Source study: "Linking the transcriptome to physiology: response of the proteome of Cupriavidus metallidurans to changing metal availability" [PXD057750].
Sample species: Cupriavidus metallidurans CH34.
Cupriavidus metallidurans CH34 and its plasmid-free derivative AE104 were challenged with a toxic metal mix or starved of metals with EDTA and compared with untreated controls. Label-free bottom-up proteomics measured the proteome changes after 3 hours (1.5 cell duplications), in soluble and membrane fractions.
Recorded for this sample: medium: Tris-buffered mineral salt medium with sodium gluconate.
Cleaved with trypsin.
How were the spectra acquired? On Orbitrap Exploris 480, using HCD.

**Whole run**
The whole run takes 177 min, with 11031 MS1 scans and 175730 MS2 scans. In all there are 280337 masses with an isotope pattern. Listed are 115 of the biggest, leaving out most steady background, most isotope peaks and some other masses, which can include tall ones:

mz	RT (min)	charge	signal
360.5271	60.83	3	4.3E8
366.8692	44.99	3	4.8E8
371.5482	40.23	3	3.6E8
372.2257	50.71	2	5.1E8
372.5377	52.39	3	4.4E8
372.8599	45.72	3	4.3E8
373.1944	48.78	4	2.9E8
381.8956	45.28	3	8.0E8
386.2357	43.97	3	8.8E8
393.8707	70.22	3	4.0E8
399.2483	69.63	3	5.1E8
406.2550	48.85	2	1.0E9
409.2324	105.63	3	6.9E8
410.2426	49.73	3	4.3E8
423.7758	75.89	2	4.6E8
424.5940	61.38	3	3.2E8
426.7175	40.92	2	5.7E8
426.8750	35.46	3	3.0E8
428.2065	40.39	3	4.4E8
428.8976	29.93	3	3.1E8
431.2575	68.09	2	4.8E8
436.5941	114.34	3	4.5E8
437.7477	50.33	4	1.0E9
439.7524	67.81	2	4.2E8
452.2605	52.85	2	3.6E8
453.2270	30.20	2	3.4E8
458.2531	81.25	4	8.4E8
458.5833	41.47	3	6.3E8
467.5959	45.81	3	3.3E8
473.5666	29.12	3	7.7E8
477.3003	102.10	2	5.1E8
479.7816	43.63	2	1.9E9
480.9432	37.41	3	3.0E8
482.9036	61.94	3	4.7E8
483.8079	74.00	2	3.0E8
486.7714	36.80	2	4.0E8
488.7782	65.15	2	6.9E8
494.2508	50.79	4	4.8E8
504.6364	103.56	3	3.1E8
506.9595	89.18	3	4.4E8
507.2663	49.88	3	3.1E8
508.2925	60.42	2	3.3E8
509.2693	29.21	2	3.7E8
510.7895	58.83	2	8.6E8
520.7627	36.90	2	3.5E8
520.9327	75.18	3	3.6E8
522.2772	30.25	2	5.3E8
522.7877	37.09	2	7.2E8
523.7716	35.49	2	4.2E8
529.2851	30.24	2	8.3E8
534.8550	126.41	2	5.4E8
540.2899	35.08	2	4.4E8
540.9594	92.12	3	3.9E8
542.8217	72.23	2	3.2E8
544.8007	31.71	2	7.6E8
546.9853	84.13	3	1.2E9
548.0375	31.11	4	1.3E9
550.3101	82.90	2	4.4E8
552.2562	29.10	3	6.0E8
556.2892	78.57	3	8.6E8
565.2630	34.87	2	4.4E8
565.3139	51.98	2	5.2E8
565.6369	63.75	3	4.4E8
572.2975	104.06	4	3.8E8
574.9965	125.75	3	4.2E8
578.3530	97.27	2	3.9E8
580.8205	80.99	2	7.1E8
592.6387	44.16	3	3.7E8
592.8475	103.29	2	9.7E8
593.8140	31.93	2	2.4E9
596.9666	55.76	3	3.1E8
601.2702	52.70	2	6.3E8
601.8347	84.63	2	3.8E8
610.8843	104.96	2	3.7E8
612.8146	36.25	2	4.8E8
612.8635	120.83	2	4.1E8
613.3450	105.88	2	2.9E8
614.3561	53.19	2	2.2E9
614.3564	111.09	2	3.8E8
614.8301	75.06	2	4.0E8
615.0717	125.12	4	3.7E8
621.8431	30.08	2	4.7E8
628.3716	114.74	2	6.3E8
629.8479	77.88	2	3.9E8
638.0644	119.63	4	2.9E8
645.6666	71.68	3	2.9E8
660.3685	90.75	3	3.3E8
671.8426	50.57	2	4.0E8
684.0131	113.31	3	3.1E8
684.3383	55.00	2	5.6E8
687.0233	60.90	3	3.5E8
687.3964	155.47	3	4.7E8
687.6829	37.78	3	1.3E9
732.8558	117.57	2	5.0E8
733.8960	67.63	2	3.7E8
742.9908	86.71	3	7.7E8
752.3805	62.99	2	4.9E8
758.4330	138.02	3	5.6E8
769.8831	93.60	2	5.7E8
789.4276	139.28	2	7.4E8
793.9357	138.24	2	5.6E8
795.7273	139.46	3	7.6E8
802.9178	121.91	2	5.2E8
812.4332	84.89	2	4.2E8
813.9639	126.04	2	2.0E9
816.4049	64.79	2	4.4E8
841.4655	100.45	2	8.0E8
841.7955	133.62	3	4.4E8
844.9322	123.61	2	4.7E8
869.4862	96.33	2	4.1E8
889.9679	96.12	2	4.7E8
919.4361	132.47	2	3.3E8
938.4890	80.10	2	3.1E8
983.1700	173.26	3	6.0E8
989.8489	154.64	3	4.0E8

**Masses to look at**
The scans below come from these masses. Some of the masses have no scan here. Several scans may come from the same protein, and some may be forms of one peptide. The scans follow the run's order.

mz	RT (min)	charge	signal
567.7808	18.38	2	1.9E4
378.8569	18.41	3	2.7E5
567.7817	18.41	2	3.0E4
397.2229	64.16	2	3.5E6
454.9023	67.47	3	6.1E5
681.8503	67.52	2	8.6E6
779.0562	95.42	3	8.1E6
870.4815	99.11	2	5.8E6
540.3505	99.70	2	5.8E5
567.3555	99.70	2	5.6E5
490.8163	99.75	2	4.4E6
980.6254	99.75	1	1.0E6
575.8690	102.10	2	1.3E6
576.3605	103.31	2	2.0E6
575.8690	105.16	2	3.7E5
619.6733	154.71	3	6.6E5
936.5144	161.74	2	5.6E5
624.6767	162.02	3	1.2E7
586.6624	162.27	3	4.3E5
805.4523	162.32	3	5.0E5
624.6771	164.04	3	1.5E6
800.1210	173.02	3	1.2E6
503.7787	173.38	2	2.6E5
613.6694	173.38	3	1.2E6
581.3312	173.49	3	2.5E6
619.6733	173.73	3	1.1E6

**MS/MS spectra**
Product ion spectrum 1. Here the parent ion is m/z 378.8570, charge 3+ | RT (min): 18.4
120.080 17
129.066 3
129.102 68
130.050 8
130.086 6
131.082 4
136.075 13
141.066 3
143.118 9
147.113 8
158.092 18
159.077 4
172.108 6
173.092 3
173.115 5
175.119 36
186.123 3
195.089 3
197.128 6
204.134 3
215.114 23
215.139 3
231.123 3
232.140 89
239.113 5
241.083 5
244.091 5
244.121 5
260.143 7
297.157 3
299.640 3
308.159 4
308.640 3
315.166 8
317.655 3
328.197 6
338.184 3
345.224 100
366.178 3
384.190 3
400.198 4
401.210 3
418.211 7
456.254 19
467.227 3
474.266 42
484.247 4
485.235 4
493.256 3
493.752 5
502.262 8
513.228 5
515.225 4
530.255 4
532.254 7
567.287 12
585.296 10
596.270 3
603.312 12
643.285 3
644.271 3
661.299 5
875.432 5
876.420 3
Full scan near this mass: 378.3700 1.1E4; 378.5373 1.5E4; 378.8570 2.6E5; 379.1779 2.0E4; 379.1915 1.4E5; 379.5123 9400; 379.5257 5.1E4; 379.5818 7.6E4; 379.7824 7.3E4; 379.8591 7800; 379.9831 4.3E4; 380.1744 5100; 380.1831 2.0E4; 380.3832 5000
Top candidate: MKGTNEELGR
P(correct): 0.99
Also possible: none found
From: Succinate--CoA ligase [ADP-forming] subunit beta (sucC, Q1LR71)
Matched peaks: y1 at 175.119, y2 at 232.140, y3 at 345.224, y3²⁺ at 173.115, y4 at 474.266, y5 at 603.312, y9²⁺ at 502.262, b2 at 260.143, b4 at 418.211, b5 at 532.254, b6 at 661.299, y1-NH3 at 158.092, y2-NH3 at 215.114, y3-NH3 at 328.197, y4-H2O at 456.254, y5-H2O at 585.296, y9-H2O²⁺ at 493.256, y9-NH3²⁺ at 493.752, b4-H2O at 400.198, b5-NH3 at 515.225, b6-H2O at 643.285, b6-NH3 at 644.271, internal GT-CO at 131.082, internal GT-H2O at 141.066, internal GT at 159.077, internal KG at 186.123, internal NE at 244.091

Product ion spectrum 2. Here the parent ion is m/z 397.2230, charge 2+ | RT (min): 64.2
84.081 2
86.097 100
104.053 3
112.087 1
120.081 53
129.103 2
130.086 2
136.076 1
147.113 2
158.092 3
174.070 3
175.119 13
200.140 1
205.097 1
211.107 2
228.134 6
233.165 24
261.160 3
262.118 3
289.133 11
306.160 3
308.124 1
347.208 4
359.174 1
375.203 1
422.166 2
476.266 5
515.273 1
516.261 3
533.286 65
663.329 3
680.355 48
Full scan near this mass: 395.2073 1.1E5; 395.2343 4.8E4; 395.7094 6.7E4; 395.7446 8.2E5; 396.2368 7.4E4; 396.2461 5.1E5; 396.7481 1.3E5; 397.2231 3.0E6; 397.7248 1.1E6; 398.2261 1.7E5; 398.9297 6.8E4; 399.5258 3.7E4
Top candidate: IFGGIMR
P(correct): 0.99
Also possible: none found
From: Succinate--CoA ligase [ADP-forming] subunit beta (sucC, Q1LR71)
Matched peaks: y1 at 175.119, y2 at 306.160, y4 at 476.266, y5 at 533.286, y6 at 680.355, b2 at 261.160, b4 at 375.203, y1-NH3 at 158.092, y2-NH3 at 289.133, y5-NH3 at 516.261, y6-NH3 at 663.329, a2 at 233.165, a4 at 347.208, internal FG at 205.097, internal GGI at 228.134, internal FGG at 262.118, internal GGIM at 359.174, immonium L/I at 86.097, immonium M at 104.053, immonium R-NH3 at 112.087, immonium F at 120.081

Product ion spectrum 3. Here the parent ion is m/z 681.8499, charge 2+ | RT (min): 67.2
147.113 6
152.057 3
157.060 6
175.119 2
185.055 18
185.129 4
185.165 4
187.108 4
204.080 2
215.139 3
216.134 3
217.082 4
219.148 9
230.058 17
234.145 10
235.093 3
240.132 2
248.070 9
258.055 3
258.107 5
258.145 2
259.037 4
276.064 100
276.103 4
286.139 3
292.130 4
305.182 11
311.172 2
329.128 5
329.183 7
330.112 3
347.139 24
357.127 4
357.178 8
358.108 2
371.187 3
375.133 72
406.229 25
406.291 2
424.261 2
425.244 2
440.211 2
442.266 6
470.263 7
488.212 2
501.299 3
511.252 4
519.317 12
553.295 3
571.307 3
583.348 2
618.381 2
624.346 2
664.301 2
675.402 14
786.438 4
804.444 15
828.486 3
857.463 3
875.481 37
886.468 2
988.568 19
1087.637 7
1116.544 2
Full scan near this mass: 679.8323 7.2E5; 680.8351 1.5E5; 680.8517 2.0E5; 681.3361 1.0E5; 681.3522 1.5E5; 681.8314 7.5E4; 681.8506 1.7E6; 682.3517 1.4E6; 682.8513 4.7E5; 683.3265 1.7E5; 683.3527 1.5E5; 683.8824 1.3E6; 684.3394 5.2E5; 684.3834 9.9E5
Top candidate: C(+57.02)DVIAEGVITASK
P(correct): 0.99
Also possible: none found
From: Succinate--CoA ligase [ADP-forming] subunit beta (sucC, Q1LR71)
Matched peaks: y1 at 147.113, y2 at 234.145, y3 at 305.182, y4 at 406.229, y5 at 519.317, y6 at 618.381, y7 at 675.402, y8 at 804.444, y9 at 875.481, y10 at 988.568, y11 at 1087.637, b2 at 276.064, b3 at 375.133, b4 at 488.212, y2-H2O at 216.134, y5-H2O at 501.299, y8-H2O at 786.438, y9-H2O at 857.463, b2-H2O at 258.055, a2 at 248.070, a3 at 347.139, internal IA at 185.129, internal IT at 215.139, internal AEG at 258.107, internal EGV at 286.139, internal AEGV at 357.178

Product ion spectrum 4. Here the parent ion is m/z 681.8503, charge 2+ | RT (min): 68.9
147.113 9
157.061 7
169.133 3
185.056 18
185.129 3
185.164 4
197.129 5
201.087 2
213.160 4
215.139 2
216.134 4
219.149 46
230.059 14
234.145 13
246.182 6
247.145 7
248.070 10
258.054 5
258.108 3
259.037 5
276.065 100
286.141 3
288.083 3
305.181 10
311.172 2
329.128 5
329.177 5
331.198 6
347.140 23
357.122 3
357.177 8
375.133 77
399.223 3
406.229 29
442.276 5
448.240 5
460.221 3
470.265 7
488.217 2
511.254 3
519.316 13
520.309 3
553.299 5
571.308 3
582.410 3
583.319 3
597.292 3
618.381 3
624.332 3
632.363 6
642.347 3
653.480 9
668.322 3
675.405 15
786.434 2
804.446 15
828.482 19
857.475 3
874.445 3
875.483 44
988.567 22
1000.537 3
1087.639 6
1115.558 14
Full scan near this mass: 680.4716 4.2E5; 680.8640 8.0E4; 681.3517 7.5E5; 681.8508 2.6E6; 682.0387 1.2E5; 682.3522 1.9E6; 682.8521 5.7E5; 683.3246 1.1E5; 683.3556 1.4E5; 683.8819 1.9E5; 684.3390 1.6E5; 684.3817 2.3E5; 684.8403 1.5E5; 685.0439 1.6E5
The same precursor as scan 3, but 2 min later. The peaks in common include that scan's y4, y5, y6, y7, y8, y9, y10 and y11.
Top candidate: C(+57.02)DVIAEGVITASK
P(correct): 0.99
Also possible: none found
From: Succinate--CoA ligase [ADP-forming] subunit beta (sucC, Q1LR71)
Matched peaks: y1 at 147.113, y2 at 234.145, y3 at 305.181, y4 at 406.229, y5 at 519.316, y6 at 618.381, y7 at 675.405, y8 at 804.446, y9 at 875.483, y10 at 988.567, y11 at 1087.639, b2 at 276.065, b3 at 375.133, b4 at 488.217, y2-H2O at 216.134, y8-H2O at 786.434, y9-H2O at 857.475, b2-H2O at 258.054, b3-H2O at 357.122, a2 at 248.070, a3 at 347.140, a4 at 460.221, internal IA at 185.129, internal VI-CO at 185.164, internal IT-H2O at 197.129, internal AE at 201.087, internal VI at 213.160, internal IT at 215.139, internal AEG at 258.108, internal EGV at 286.141, internal AEGV at 357.177, internal DVIA at 399.223

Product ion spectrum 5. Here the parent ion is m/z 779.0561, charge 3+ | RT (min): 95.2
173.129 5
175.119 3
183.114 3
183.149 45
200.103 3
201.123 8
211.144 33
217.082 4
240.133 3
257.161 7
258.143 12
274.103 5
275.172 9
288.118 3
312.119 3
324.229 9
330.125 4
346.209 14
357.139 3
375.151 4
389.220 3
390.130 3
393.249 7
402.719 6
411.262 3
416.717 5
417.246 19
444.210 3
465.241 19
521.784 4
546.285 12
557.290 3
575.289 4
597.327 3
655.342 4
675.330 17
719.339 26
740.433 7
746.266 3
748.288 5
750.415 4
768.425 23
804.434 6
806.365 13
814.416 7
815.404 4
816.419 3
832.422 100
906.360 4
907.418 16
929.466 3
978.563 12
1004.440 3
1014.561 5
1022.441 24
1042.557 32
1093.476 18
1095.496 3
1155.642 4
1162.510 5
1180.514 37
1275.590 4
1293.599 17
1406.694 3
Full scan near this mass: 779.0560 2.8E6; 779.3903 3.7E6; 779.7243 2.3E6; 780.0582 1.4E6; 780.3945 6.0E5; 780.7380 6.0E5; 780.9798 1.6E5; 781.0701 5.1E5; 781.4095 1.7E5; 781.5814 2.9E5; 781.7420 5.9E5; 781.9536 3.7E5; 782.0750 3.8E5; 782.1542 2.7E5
Top candidate: KM(+15.99)LADSGLPIISADTMEEAAQK
P(correct): 0.99
Also possible: none found
From: Succinate--CoA ligase [ADP-forming] subunit beta (sucC, Q1LR71)
Matched peaks: y2 at 275.172, y3 at 346.209, y4 at 417.246, y5 at 546.285, y6 at 675.330, y7 at 806.365, y8 at 907.418, y9 at 1022.441, y10 at 1093.476, y11 at 1180.514, y12 at 1293.599, y13 at 1406.694, b3 at 389.220, b5 at 575.289, b7 at 719.339, b8 at 832.422, b8²⁺ at 416.717, b9 at 929.466, b9²⁺ at 465.241, b10 at 1042.557, b10²⁺ at 521.784, b11 at 1155.642, y2-H2O at 257.161, y2-NH3 at 258.143, y9-H2O at 1004.440, y11-H2O at 1162.510, y12-H2O at 1275.590, b7-CH4SO at 655.342, b8-CH4SO at 768.425, b8-H2O at 814.416, b8-NH3 at 815.404, b10-CH4SO at 978.563, a10 at 1014.561, internal IS-CO at 173.129, internal IS-H2O at 183.114, internal LP-CO at 183.149, internal AQ at 200.103, internal IS at 201.123, internal LP at 211.144, internal DT at 217.082, internal ADS at 274.103, internal ADT at 288.118, internal LPI at 324.229, internal SADT at 375.151, internal MEE at 390.130, internal PIIS at 411.262, internal PIISAD at 597.327

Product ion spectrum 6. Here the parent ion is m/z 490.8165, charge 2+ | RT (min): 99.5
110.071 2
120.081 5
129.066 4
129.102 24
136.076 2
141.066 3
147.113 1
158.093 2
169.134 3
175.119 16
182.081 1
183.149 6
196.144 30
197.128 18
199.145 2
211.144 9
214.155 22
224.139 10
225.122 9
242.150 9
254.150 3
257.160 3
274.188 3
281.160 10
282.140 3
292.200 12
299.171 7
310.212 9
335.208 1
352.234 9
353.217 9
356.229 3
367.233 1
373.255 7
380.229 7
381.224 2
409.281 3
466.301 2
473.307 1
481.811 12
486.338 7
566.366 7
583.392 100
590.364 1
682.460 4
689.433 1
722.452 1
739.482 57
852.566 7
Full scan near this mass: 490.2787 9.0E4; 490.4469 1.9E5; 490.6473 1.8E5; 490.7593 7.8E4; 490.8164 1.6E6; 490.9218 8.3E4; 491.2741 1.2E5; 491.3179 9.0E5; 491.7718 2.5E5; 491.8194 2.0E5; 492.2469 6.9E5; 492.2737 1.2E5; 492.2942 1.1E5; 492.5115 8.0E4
Top candidate: QLGVPLVVR
P(correct): 0.99
Also possible: none found
From: Succinate--CoA ligase [ADP-forming] subunit beta (sucC, Q1LR71)
Matched peaks: y1 at 175.119, y2 at 274.188, y3 at 373.255, y4 at 486.338, y5 at 583.392, y5²⁺ at 292.200, y6 at 682.460, y7 at 739.482, y8 at 852.566, b2 at 242.150, b3 at 299.171, y1-NH3 at 158.093, y2-NH3 at 257.160, y3-NH3 at 356.229, y5-NH3 at 566.366, y7-NH3 at 722.452, b2-H2O at 224.139, b2-NH3 at 225.122, b3-H2O at 281.160, b4-H2O at 380.229, b6-H2O at 590.364, b7-H2O at 689.433, a2 at 214.155, parent-H2O²⁺ at 481.811, internal VP-CO at 169.134, internal PL-CO at 183.149, internal VP at 197.128, internal VV at 199.145, internal PL at 211.144, internal GVP at 254.150, internal VPL at 310.212, internal LGVP at 367.233, internal VPLV at 409.281

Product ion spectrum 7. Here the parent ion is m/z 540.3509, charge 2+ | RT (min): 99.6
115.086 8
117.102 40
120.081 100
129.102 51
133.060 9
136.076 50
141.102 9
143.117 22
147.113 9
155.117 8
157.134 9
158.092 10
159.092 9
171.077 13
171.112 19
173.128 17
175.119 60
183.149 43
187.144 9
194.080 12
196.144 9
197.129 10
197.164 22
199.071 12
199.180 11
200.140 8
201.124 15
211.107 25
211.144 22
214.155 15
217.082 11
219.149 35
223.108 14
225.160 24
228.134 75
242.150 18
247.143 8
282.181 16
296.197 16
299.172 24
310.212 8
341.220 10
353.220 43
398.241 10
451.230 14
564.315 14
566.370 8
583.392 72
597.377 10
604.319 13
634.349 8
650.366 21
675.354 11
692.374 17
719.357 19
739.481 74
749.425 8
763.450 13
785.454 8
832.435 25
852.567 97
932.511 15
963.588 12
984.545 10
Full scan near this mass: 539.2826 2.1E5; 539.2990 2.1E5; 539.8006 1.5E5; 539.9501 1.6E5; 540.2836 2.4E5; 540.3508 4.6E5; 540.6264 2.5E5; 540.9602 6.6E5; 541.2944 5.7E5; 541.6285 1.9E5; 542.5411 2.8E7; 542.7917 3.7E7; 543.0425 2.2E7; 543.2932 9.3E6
Relative to scan 6, this peptide measures about 99.07 Da heavier. Shared peaks include that scan's y1, y5, y7 and y8. Moved by the same mass: scan 6's b2 to 341.220 (b3 here), b3 to 398.241 (b4 here).
Top candidate: VQLGVPLVVR
P(correct): 0.99
Also possible: none found
From: Succinate--CoA ligase [ADP-forming] subunit beta (sucC, Q1LR71)
Matched peaks: y1 at 175.119, y5 at 583.392, y7 at 739.481, y8 at 852.567, b2 at 228.134, b3 at 341.220, b4 at 398.241, y1-NH3 at 158.092, y5-NH3 at 566.370, y9-NH3 at 963.588, b2-NH3 at 211.107, a2 at 200.140, internal QLG at 299.172, internal VPL at 310.212

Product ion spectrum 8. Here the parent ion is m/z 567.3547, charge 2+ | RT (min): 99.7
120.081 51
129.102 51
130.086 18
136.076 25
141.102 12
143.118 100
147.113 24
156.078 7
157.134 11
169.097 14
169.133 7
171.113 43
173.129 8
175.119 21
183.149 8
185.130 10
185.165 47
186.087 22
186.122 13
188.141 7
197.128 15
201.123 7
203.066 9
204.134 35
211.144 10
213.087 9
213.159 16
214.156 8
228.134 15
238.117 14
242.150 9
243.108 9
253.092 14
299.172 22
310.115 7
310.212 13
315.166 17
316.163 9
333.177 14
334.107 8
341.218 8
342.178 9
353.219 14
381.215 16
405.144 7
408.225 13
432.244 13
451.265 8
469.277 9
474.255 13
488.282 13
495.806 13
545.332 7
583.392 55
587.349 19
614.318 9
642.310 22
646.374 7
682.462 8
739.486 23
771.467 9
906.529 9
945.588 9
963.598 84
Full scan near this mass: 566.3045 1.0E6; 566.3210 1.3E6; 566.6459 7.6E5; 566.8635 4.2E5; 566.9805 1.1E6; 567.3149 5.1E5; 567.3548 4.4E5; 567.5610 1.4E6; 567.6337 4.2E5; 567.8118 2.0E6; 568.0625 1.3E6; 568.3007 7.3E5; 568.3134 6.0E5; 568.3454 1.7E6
Top candidate: AVQ(-17.03)LGVPLVVR
P(correct): 0.30
Also possible: none of these 0.70
From: Succinate--CoA ligase [ADP-forming] subunit beta (sucC, Q1LR71), if the peptide is right
Matched peaks: y1 at 175.119, y5 at 583.392, y6 at 682.462, y7 at 739.486, y9 at 963.598, b2 at 171.113, a2 at 143.118, internal VPL at 310.212, internal VQ(-17.03)LG at 381.215

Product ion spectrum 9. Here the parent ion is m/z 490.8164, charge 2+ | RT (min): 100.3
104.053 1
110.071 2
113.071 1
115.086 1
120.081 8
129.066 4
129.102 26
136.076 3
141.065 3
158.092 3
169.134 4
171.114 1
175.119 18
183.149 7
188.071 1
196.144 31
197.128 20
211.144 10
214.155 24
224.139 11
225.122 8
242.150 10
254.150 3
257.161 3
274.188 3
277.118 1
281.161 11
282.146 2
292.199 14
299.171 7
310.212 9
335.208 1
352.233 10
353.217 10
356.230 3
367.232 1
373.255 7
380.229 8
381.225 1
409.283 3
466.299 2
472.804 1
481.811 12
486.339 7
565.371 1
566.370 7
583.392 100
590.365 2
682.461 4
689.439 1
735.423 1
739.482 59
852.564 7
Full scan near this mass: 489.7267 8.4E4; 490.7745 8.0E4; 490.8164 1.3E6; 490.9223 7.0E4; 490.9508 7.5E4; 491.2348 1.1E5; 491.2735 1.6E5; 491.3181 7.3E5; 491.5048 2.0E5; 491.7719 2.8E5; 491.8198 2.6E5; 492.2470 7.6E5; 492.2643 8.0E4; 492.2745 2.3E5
Same precursor as scan 6. The peaks in common include that scan's y2, y3, y4, y5, y5²⁺, y6, y7 and y8.
Top candidate: QLGVPLVVR
P(correct): 0.99
Also possible: none found
From: Succinate--CoA ligase [ADP-forming] subunit beta (sucC, Q1LR71)
Matched peaks: y1 at 175.119, y2 at 274.188, y3 at 373.255, y4 at 486.339, y5 at 583.392, y5²⁺ at 292.199, y6 at 682.461, y7 at 739.482, y8 at 852.564, b2 at 242.150, b3 at 299.171, y1-NH3 at 158.092, y2-NH3 at 257.161, y3-NH3 at 356.230, y5-NH3 at 566.370, b2-H2O at 224.139, b2-NH3 at 225.122, b3-H2O at 281.161, b3-NH3 at 282.146, b4-H2O at 380.229, b6-H2O at 590.365, b7-H2O at 689.439, a2 at 214.155, parent-H2O²⁺ at 481.811, internal VP-CO at 169.134, internal LG at 171.114, internal PL-CO at 183.149, internal VP at 197.128, internal PL at 211.144, internal GVP at 254.150, internal VPL at 310.212, internal LGVP at 367.232, internal VPLV at 409.283

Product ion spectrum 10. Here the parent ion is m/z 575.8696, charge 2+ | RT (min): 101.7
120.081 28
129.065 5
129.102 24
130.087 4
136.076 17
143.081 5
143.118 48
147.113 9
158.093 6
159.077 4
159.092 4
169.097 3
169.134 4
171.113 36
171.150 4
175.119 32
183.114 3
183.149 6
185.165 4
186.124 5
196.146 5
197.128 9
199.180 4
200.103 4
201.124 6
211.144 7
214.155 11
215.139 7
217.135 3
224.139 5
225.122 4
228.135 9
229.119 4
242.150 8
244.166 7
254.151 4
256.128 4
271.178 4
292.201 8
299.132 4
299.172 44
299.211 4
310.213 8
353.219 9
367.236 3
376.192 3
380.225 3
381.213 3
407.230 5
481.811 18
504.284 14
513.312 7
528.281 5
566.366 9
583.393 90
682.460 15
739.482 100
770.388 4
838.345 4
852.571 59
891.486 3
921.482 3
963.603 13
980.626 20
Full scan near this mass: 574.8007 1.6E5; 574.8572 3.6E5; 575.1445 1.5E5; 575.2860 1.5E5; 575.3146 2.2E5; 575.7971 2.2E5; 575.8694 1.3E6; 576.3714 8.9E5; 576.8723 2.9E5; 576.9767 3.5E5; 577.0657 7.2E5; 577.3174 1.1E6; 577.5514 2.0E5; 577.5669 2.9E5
Relative to scan 7, the neutral mass is about 71.04 Da heavier. Recurring here: scan 7's y1, y5, y7 and y8. Moved by the same mass: that scan's b2 to 299.172 (b3 here).
Top candidate: AVQLGVPLVVR
P(correct): 0.99
Also possible: none found
From: Succinate--CoA ligase [ADP-forming] subunit beta (sucC, Q1LR71)
Matched peaks: y1 at 175.119, y5 at 583.393, y5²⁺ at 292.201, y6 at 682.460, y7 at 739.482, y8 at 852.571, y9 at 980.626, b2 at 171.113, b3 at 299.172, y1-NH3 at 158.093, y5-NH3 at 566.366, y9-NH3 at 963.603, a2 at 143.118, a3 at 271.178, internal VP-CO at 169.134, internal PL-CO at 183.149, internal VP at 197.128, internal PL at 211.144, internal QL-CO at 214.155, internal VQ at 228.135, internal QL at 242.150, internal GVP at 254.151, internal VPL at 310.213, internal LGVP at 367.236

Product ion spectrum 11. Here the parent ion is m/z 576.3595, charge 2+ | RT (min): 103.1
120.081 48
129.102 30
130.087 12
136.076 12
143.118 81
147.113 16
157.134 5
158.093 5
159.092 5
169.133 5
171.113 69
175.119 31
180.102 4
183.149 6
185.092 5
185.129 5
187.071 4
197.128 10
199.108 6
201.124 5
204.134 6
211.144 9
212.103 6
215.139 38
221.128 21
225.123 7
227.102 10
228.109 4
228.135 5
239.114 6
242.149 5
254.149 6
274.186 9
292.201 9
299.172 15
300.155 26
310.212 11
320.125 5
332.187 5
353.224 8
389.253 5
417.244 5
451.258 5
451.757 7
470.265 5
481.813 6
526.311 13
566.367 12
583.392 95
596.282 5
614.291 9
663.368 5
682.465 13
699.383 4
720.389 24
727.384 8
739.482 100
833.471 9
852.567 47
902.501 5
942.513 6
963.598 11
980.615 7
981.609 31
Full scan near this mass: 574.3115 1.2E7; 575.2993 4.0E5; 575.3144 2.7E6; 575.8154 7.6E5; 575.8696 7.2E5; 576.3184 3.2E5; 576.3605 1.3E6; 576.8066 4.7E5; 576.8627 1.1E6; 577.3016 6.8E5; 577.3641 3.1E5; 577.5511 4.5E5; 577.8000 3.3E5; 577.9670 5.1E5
Against scan 10, the neutral mass is about 0.98 Da heavier. The peaks in common include scan 10's b2, y1, y5, y5²⁺, y6, y7 and y8. Moved by the same mass: scan 10's b3 to 300.155, y9 to 981.609.
Top candidate: AVQ(+0.98)LGVPLVVR
P(correct): 0.99
Also possible: none found
From: Succinate--CoA ligase [ADP-forming] subunit beta (sucC, Q1LR71)
Matched peaks: y1 at 175.119, y2 at 274.186, y5 at 583.392, y5²⁺ at 292.201, y6 at 682.465, y7 at 739.482, y8 at 852.567, y9 at 981.609, b2 at 171.113, b3 at 300.155, b5 at 470.265, y1-NH3 at 158.093, y5-NH3 at 566.367, a2 at 143.118, internal VP-CO at 169.133, internal PL-CO at 183.149, internal VP at 197.128, internal PL at 211.144, internal GVP at 254.149, internal VPL at 310.212

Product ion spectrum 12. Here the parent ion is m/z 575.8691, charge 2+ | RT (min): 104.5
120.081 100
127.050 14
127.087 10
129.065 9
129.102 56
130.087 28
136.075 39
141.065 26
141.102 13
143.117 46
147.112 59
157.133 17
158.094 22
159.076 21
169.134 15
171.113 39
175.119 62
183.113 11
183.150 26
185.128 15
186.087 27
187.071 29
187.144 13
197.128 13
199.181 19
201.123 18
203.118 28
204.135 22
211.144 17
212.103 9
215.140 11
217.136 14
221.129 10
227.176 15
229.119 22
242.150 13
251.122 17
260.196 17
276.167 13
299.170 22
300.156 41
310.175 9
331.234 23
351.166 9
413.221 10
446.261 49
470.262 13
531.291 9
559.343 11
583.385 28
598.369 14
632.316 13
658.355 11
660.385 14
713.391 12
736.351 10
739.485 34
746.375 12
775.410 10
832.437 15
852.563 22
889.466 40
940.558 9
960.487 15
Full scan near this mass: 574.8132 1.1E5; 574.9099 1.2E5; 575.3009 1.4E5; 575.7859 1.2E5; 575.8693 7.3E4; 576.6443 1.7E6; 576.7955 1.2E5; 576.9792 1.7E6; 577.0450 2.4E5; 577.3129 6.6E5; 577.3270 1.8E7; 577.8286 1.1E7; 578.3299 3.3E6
The same precursor as scan 10, but 3 min later. Recurring here: that scan's b2, b3, y1, y5, y7 and y8.
Top candidate: AVQLGVPLVVR
P(correct): 0.99
Also possible: none found
From: Succinate--CoA ligase [ADP-forming] subunit beta (sucC, Q1LR71)
Matched peaks: y1 at 175.119, y5 at 583.385, y7 at 739.485, y8 at 852.563, b2 at 171.113, b3 at 299.170, y1-NH3 at 158.094, a2 at 143.117

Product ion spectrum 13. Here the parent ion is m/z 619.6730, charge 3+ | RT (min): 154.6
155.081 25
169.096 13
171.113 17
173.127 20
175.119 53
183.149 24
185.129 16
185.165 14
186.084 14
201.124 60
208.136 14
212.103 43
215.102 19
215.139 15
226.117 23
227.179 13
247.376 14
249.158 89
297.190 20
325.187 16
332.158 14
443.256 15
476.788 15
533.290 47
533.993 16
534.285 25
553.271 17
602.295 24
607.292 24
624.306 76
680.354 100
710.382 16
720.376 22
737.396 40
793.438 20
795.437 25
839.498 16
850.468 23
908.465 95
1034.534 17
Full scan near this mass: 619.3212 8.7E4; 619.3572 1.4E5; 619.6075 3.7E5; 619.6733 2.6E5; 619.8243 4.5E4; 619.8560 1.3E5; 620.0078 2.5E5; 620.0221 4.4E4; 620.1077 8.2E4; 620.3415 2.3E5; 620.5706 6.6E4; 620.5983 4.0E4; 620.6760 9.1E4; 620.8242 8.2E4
Relative to scan 2, the neutral mass is about 1063.57 Da heavier. Recurring here: that scan's y1, y5 and y6.
Top candidate: NPNVQAILVN(+0.98)IFGGIMR
P(correct): 0.90
Also possible: none found
From: Succinate--CoA ligase [ADP-forming] subunit beta (sucC, Q1LR71)
Matched peaks: y1 at 175.119, y5 at 533.290, y6 at 680.354, y7 at 793.438, y8 at 908.465, b2 at 212.103, b5 at 553.271, b6 at 624.306, b7 at 737.396, b8 at 850.468, internal GI at 171.113, internal AI at 185.129, internal VN(+0.98) at 215.102

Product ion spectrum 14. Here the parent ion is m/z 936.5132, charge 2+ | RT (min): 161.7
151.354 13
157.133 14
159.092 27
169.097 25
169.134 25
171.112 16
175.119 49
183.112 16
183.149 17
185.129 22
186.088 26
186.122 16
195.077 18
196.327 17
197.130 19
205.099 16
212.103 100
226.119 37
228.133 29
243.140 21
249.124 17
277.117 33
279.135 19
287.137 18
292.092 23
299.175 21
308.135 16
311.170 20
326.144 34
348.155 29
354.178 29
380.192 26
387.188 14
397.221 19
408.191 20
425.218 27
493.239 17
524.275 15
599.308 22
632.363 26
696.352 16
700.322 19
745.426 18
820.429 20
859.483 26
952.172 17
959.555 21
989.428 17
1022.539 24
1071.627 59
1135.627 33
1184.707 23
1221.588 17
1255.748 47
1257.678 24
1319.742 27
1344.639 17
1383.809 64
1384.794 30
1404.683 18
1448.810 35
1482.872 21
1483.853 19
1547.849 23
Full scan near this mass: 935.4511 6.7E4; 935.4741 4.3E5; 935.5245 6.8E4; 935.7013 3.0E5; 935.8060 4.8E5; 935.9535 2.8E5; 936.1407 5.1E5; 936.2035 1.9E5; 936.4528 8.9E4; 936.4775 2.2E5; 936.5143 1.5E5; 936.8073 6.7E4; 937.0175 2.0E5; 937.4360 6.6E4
Top candidate: NPNVQAILVNIFGGIM(+15.99)R
P(correct): 0.99
Also possible: none found
From: Succinate--CoA ligase [ADP-forming] subunit beta (sucC, Q1LR71)
Matched peaks: y1 at 175.119, y6 at 696.352, y9 at 1022.539, y10 at 1135.627, y12 at 1319.742, b2 at 212.103, b3 at 326.144, b4 at 425.218, y10-CH4SO at 1071.627, y11-CH4SO at 1184.707, y12-CH4SO at 1255.748, y13-CH4SO at 1383.809, y14-CH4SO at 1482.872, b2-NH3 at 195.077, b3-H2O at 308.135, b4-NH3 at 408.191, a4 at 397.221, internal GGI at 228.133, internal PNV at 311.170

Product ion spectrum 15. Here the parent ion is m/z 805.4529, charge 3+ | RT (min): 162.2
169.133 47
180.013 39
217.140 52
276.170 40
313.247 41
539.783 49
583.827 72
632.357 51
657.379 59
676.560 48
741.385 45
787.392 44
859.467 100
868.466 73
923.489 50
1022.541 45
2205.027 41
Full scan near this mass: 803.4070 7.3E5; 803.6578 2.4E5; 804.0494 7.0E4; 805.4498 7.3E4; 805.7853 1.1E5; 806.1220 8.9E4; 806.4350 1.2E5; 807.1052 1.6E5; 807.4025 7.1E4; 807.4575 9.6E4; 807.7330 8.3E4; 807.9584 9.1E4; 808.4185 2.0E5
Top candidate: (+57.02)-LMLKNPNVQAILVNIFGGIM(+15.99)R
P(correct): 0.30
Also possible: LMLK(+57.02)NPNVQAILVNIFGGIM(+15.99)R 0.10; none of these 0.60
The site of the modification is ambiguous.
From: Succinate--CoA ligase [ADP-forming] subunit beta (sucC, Q1LR71), if the peptide is right
Matched peaks under the best match: y8 at 923.489, y9 at 1022.541, b5 at 657.379, b7 at 868.466, b10²⁺ at 583.827, y6-CH4SO at 632.357, b9-NH3²⁺ at 539.783

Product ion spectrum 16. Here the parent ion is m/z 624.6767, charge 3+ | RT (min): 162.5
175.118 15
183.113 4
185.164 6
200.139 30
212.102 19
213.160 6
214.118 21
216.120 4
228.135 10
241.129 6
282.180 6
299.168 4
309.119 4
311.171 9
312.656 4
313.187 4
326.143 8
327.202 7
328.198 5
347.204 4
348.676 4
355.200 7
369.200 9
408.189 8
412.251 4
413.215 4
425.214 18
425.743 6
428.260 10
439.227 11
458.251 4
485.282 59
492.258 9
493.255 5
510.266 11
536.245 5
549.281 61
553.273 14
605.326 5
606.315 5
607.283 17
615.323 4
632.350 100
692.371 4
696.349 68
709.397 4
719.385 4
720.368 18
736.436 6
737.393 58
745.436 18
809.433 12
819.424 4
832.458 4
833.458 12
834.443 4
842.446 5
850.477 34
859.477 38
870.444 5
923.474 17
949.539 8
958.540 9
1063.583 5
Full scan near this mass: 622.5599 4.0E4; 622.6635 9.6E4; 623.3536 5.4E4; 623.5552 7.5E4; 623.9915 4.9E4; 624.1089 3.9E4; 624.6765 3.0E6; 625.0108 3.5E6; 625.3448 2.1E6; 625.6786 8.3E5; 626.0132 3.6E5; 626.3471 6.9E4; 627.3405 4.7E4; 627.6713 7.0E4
The same neutral mass as scan 14, in a different charge state. Recurring here: that scan's b2, b3, b4, y1 and y6.
Top candidate: NPNVQAILVNIFGGIM(+15.99)R
P(correct): 0.99
Also possible: none found
From: Succinate--CoA ligase [ADP-forming] subunit beta (sucC, Q1LR71)
Matched peaks: y1 at 175.118, y4 at 492.258, y5 at 549.281, y6 at 696.349, y6²⁺ at 348.676, y7 at 809.433, y8 at 923.474, b2 at 212.102, b3 at 326.143, b4 at 425.214, b5 at 553.273, b7 at 737.393, b8 at 850.477, b9 at 949.539, b10 at 1063.583, y4-CH4SO at 428.260, y5-CH4SO at 485.282, y6-CH4SO at 632.350, y7-CH4SO at 745.436, y8-CH4SO at 859.477, y9-CH4SO at 958.540, b3-NH3 at 309.119, b4-NH3 at 408.189, b5-NH3 at 536.245, b6-NH3 at 607.283, b7-H2O at 719.385, b7-NH3 at 720.368, b8-H2O at 832.458, a7 at 709.397, internal LV-CO at 185.164, internal VQ-CO at 200.139, internal LV at 213.160, internal NV at 214.118, internal VQ at 228.135, internal VQA at 299.168, internal PNV at 311.171, internal QAI at 313.187, internal LVN at 327.202, internal NVQA at 413.215, internal PNVQ at 439.227, internal PNVQA at 510.266

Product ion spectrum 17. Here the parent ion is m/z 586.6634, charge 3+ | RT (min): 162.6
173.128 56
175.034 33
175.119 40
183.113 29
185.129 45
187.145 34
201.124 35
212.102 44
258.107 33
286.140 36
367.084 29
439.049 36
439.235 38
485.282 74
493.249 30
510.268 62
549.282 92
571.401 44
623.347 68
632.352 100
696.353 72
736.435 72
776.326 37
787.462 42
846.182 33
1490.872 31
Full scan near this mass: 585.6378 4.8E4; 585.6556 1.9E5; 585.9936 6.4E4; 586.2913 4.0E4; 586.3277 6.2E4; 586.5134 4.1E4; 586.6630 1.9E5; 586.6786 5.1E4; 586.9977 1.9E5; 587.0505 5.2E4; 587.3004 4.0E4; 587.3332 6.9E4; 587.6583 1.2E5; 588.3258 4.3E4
Compared with scan 16, this peptide measures about 114.04 Da lighter. Shared peaks include scan 16's y1, y5 and y6. Moved by the same mass: that scan's b3 to 212.102 (b2 here), b5 to 439.235 (b4 here), b7 to 623.347 (b6 here), b8 to 736.435 (b7 here).
Top candidate: PNVQAILVNIFGGIM(+15.99)R
P(correct): 0.99
Also possible: none found
From: Succinate--CoA ligase [ADP-forming] subunit beta (sucC, Q1LR71)
Matched peaks: y1 at 175.119, y5 at 549.282, y6 at 696.353, b2 at 212.102, b4 at 439.235, b5 at 510.268, b6 at 623.347, b7 at 736.435, y5-CH4SO at 485.282, y6-CH4SO at 632.352, b5-NH3 at 493.249, internal AI at 185.129

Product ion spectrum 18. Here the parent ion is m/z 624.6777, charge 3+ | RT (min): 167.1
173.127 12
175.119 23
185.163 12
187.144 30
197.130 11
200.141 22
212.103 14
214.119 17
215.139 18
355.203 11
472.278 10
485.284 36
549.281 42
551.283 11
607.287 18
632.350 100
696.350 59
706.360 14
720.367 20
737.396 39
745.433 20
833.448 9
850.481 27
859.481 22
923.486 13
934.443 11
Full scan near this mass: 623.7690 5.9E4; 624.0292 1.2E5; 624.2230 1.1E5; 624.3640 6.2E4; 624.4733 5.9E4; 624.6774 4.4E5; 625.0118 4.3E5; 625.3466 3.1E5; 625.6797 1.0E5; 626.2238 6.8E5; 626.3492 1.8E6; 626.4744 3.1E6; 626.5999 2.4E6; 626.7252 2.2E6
Same neutral mass as scan 14, in a different charge state, but 5 min later. The peaks in common include scan 14's b2, y1 and y6.
Top candidate: NPNVQAILVNIFGGIM(+15.99)R
P(correct): 0.90
Also possible: none found
From: Succinate--CoA ligase [ADP-forming] subunit beta (sucC, Q1LR71)
Matched peaks: y1 at 175.119, y5 at 549.281, y6 at 696.350, b2 at 212.103, b7 at 737.396, b8 at 850.481, y5-CH4SO at 485.284, y6-CH4SO at 632.350, y7-CH4SO at 745.433, y8-CH4SO at 859.481, b6-NH3 at 607.287, b7-NH3 at 720.367, b8-NH3 at 833.448, internal NV at 214.119

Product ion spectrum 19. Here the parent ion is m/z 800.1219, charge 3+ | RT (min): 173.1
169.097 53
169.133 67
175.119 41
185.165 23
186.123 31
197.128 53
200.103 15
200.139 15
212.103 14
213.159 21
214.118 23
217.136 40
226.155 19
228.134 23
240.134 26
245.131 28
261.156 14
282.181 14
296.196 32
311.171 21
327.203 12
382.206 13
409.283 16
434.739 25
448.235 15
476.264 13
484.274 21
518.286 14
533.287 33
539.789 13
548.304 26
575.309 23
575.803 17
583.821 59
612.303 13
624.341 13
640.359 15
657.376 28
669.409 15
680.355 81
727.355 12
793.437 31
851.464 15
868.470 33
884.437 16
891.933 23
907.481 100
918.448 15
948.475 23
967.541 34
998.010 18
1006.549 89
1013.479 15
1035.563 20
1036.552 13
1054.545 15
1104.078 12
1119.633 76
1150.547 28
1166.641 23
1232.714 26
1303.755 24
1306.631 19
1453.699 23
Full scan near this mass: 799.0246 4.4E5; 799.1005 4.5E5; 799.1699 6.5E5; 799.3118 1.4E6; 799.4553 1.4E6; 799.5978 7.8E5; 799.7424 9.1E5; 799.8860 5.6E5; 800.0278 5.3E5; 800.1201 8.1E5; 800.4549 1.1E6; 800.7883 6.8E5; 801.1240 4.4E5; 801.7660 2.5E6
Relative to scan 2, this peptide measures about 1604.91 Da heavier. Recurring here: that scan's y1, y4, y5 and y6.
Top candidate: LMLK(+57.02)NPNVQAILVNIFGGIMR
P(correct): 0.70
Also possible: none of these 0.30
From: Succinate--CoA ligase [ADP-forming] subunit beta (sucC, Q1LR71), if the peptide is right
Matched peaks: y1 at 175.119, y4 at 476.264, y5 at 533.287, y6 at 680.355, y7 at 793.437, y8 at 907.481, y9 at 1006.549, y10 at 1119.633, y11 at 1232.714, y12 at 1303.755, b2 at 245.131, b5 at 657.376, b7 at 868.470, b7²⁺ at 434.739, b8 at 967.541, b8²⁺ at 484.274, b9²⁺ at 548.304, b10 at 1166.641, b10²⁺ at 583.821, b11²⁺ at 640.359, b9-NH3²⁺ at 539.789, b10-NH3²⁺ at 575.309, a2 at 217.136, internal LV-CO at 185.165, internal NV-CO at 186.123, internal QA at 200.103, internal VQ-CO at 200.139, internal NP at 212.103, internal LV at 213.159, internal NV at 214.118, internal VQ at 228.134, internal PNV at 311.171, internal LVN at 327.203

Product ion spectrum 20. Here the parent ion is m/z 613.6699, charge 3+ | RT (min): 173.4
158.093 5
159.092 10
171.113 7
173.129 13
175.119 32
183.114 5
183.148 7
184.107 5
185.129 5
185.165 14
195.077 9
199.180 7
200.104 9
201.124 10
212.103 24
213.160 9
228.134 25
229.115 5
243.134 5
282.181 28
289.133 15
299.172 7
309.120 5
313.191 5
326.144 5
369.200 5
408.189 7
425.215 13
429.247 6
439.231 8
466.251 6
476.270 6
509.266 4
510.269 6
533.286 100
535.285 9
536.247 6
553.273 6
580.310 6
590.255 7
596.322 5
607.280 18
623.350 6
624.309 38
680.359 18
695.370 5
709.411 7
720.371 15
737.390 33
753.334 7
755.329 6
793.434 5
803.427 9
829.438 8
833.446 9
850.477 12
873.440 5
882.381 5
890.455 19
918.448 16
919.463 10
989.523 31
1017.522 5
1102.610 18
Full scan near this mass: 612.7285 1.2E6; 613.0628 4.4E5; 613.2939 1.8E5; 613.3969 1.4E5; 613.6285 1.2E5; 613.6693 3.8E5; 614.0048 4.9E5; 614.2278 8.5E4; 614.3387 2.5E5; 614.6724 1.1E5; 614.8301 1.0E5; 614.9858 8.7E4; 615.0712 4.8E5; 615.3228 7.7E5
Against scan 13, the neutral mass is about 18.01 Da lighter. The peaks in common include that scan's b5, b6, b7, b8, y1, y5, y6 and y7. Moved by the same mass: that scan's y8 to 890.455.
Top candidate: NPNVQAILVN(-17.03)IFGGIMR
P(correct): 0.75
Also possible: none of these 0.25
From: Succinate--CoA ligase [ADP-forming] subunit beta (sucC, Q1LR71), if the peptide is right
Matched peaks: y1 at 175.119, y4 at 476.270, y5 at 533.286, y6 at 680.359, y7 at 793.434, y8 at 890.455, y9 at 989.523, y10 at 1102.610, b2 at 212.103, b3 at 326.144, b4 at 425.215, b5 at 553.273, b6 at 624.309, b7 at 737.390, b8 at 850.477, y1-NH3 at 158.093, y2-NH3 at 289.133, y8-NH3 at 873.440, b2-NH3 at 195.077, b3-NH3 at 309.120, b4-NH3 at 408.189, b5-NH3 at 536.247, b6-NH3 at 607.280, b7-NH3 at 720.371, b8-NH3 at 833.446, a2 at 184.107, internal GI at 171.113, internal AI at 185.129, internal LV-CO at 185.165, internal QA at 200.104, internal LV at 213.160, internal VQ at 228.134, internal VQA at 299.172, internal PNVQ at 439.231, internal PNVQA at 510.269, internal PNVQAI at 623.350

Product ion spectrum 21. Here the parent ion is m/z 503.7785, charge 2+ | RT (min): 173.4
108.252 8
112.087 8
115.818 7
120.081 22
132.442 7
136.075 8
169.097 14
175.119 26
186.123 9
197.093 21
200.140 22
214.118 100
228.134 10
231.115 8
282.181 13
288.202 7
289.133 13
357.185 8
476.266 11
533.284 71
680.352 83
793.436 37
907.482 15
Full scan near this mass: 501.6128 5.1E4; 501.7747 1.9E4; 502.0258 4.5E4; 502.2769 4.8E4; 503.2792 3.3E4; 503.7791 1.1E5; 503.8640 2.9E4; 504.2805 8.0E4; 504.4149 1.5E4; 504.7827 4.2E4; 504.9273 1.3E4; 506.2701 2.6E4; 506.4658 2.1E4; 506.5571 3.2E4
Against scan 2, the neutral mass is about 213.11 Da heavier. Shared peaks include scan 2's y1, y4, y5 and y6.
Top candidate: VNIFGGIMR
P(correct): 0.99
Also possible: none found
From: Succinate--CoA ligase [ADP-forming] subunit beta (sucC, Q1LR71)
Matched peaks: y1 at 175.119, y4 at 476.266, y5 at 533.284, y6 at 680.352, y7 at 793.436, y8 at 907.482, b2 at 214.118, y2-NH3 at 289.133, b2-NH3 at 197.093, a2 at 186.123, internal NI-CO at 200.140, internal NI at 228.134, immonium R-NH3 at 112.087, immonium F at 120.081

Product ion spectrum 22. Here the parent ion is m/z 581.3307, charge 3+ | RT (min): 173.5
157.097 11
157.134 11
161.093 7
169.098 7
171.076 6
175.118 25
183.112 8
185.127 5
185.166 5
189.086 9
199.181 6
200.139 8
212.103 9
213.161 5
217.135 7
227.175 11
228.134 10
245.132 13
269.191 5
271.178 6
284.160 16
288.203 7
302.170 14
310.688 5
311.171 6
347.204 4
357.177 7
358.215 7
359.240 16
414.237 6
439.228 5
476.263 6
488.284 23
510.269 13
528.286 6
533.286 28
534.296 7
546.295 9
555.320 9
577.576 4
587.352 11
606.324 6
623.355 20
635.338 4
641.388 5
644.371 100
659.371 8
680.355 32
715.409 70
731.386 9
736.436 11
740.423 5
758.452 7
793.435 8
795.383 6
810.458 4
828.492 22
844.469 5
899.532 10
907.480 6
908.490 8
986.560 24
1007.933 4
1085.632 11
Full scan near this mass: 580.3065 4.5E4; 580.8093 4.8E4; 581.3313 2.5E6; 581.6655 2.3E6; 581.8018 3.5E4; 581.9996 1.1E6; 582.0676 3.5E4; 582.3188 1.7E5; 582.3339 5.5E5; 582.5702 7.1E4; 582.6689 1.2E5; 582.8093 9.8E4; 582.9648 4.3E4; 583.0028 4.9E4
Compared with scan 17, the neutral mass is about 16.00 Da lighter. Recurring here: that scan's b2, b4, b5, b6, b7 and y1. Moved by the same mass: scan 17's y5 to 533.286, y6 to 680.355.
Top candidate: PNVQAILVNIFGGIMR
P(correct): 0.99
Also possible: none found
From: Succinate--CoA ligase [ADP-forming] subunit beta (sucC, Q1LR71)
Matched peaks: y1 at 175.118, y4 at 476.263, y5 at 533.286, y6 at 680.355, y7 at 793.435, y8 at 907.480, b2 at 212.103, b3 at 311.171, b4 at 439.228, b5 at 510.269, b6 at 623.355, b7 at 736.436, b6-NH3 at 606.324, internal GGI at 228.134

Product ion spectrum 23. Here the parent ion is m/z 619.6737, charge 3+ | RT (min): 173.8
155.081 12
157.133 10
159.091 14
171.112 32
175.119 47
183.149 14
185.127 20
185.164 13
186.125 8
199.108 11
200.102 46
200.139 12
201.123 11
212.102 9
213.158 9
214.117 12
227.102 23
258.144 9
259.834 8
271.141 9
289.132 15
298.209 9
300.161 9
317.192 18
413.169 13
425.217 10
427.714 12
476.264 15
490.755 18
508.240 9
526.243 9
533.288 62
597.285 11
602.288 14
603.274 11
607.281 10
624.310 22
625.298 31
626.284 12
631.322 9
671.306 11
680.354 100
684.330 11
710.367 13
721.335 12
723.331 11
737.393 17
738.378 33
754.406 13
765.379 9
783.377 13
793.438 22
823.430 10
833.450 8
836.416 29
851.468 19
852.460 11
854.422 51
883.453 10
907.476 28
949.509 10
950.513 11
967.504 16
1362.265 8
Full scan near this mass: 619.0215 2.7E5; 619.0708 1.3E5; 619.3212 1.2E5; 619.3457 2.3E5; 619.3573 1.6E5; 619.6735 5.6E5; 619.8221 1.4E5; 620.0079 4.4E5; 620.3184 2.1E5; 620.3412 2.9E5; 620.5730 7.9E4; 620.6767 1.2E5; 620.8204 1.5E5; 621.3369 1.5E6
Top candidate: NPNVQ(+0.98)AILVNIFGGIMR
P(correct): 0.45
Also possible: NPN(+0.98)VQAILVNIFGGIMR 0.25; N(+0.98)PNVQAILVNIFGGIMR 0.15; none of these 0.15
The site of the modification is ambiguous.
From: Succinate--CoA ligase [ADP-forming] subunit beta (sucC, Q1LR71)
Matched peaks under the best match: y1 at 175.119, y4 at 476.264, y5 at 533.288, y6 at 680.354, y7 at 793.438, y8 at 907.476, b2 at 212.102, b4 at 425.217, b6 at 625.298, b7 at 738.378, b8 at 851.468, b9 at 950.513, y2-NH3 at 289.132, b6-H2O at 607.281, b8-H2O at 833.450

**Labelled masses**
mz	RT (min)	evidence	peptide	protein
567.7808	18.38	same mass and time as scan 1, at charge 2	MKGTNEELGR	sucC
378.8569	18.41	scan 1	MKGTNEELGR	sucC
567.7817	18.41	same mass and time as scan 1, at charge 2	MKGTNEELGR	sucC
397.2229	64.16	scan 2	IFGGIMR	sucC
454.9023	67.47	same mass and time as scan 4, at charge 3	C(+57.02)DVIAEGVITASK	sucC
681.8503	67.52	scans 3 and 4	C(+57.02)DVIAEGVITASK	sucC
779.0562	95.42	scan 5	KM(+15.99)LADSGLPIISADTMEEAAQK	sucC
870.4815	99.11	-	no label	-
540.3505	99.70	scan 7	VQLGVPLVVR	sucC
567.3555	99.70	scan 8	AVQ(-17.03)LGVPLVVR (only a guess)	sucC, if the peptide is right
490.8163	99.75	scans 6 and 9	QLGVPLVVR	sucC
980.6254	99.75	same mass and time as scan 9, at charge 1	QLGVPLVVR	sucC
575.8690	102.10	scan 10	AVQLGVPLVVR	sucC
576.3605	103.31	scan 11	AVQ(+0.98)LGVPLVVR	sucC
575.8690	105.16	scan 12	AVQLGVPLVVR	sucC
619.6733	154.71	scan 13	NPNVQAILVN(+0.98)IFGGIMR	sucC
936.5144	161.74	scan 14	NPNVQAILVNIFGGIM(+15.99)R	sucC
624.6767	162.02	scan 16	NPNVQAILVNIFGGIM(+15.99)R	sucC
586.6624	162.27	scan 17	PNVQAILVNIFGGIM(+15.99)R	sucC
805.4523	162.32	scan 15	(+57.02)-LMLKNPNVQAILVNIFGGIM(+15.99)R (only a guess)	sucC, if the peptide is right
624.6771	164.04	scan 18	NPNVQAILVNIFGGIM(+15.99)R	sucC
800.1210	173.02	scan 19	LMLK(+57.02)NPNVQAILVNIFGGIMR (uncertain)	sucC, if the peptide is right
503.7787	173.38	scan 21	VNIFGGIMR	sucC
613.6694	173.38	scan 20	NPNVQAILVN(-17.03)IFGGIMR (uncertain)	sucC, if the peptide is right
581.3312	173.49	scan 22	PNVQAILVNIFGGIMR	sucC
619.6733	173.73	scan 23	NPNVQ(+0.98)AILVNIFGGIMR (site uncertain)	sucC

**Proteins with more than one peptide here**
- Scans 1, 2, 3, 4, 5, 6, 7, 9, 10, 11, 12, 13, 14, 16, 17, 18, 21, 22 and 23: 10 peptides of Succinate--CoA ligase [ADP-forming] subunit beta (sucC, Q1LR71). These scans cover residues 308-380 of its 388 residues. Scans 8, 15, 19 and 20 may belong here too.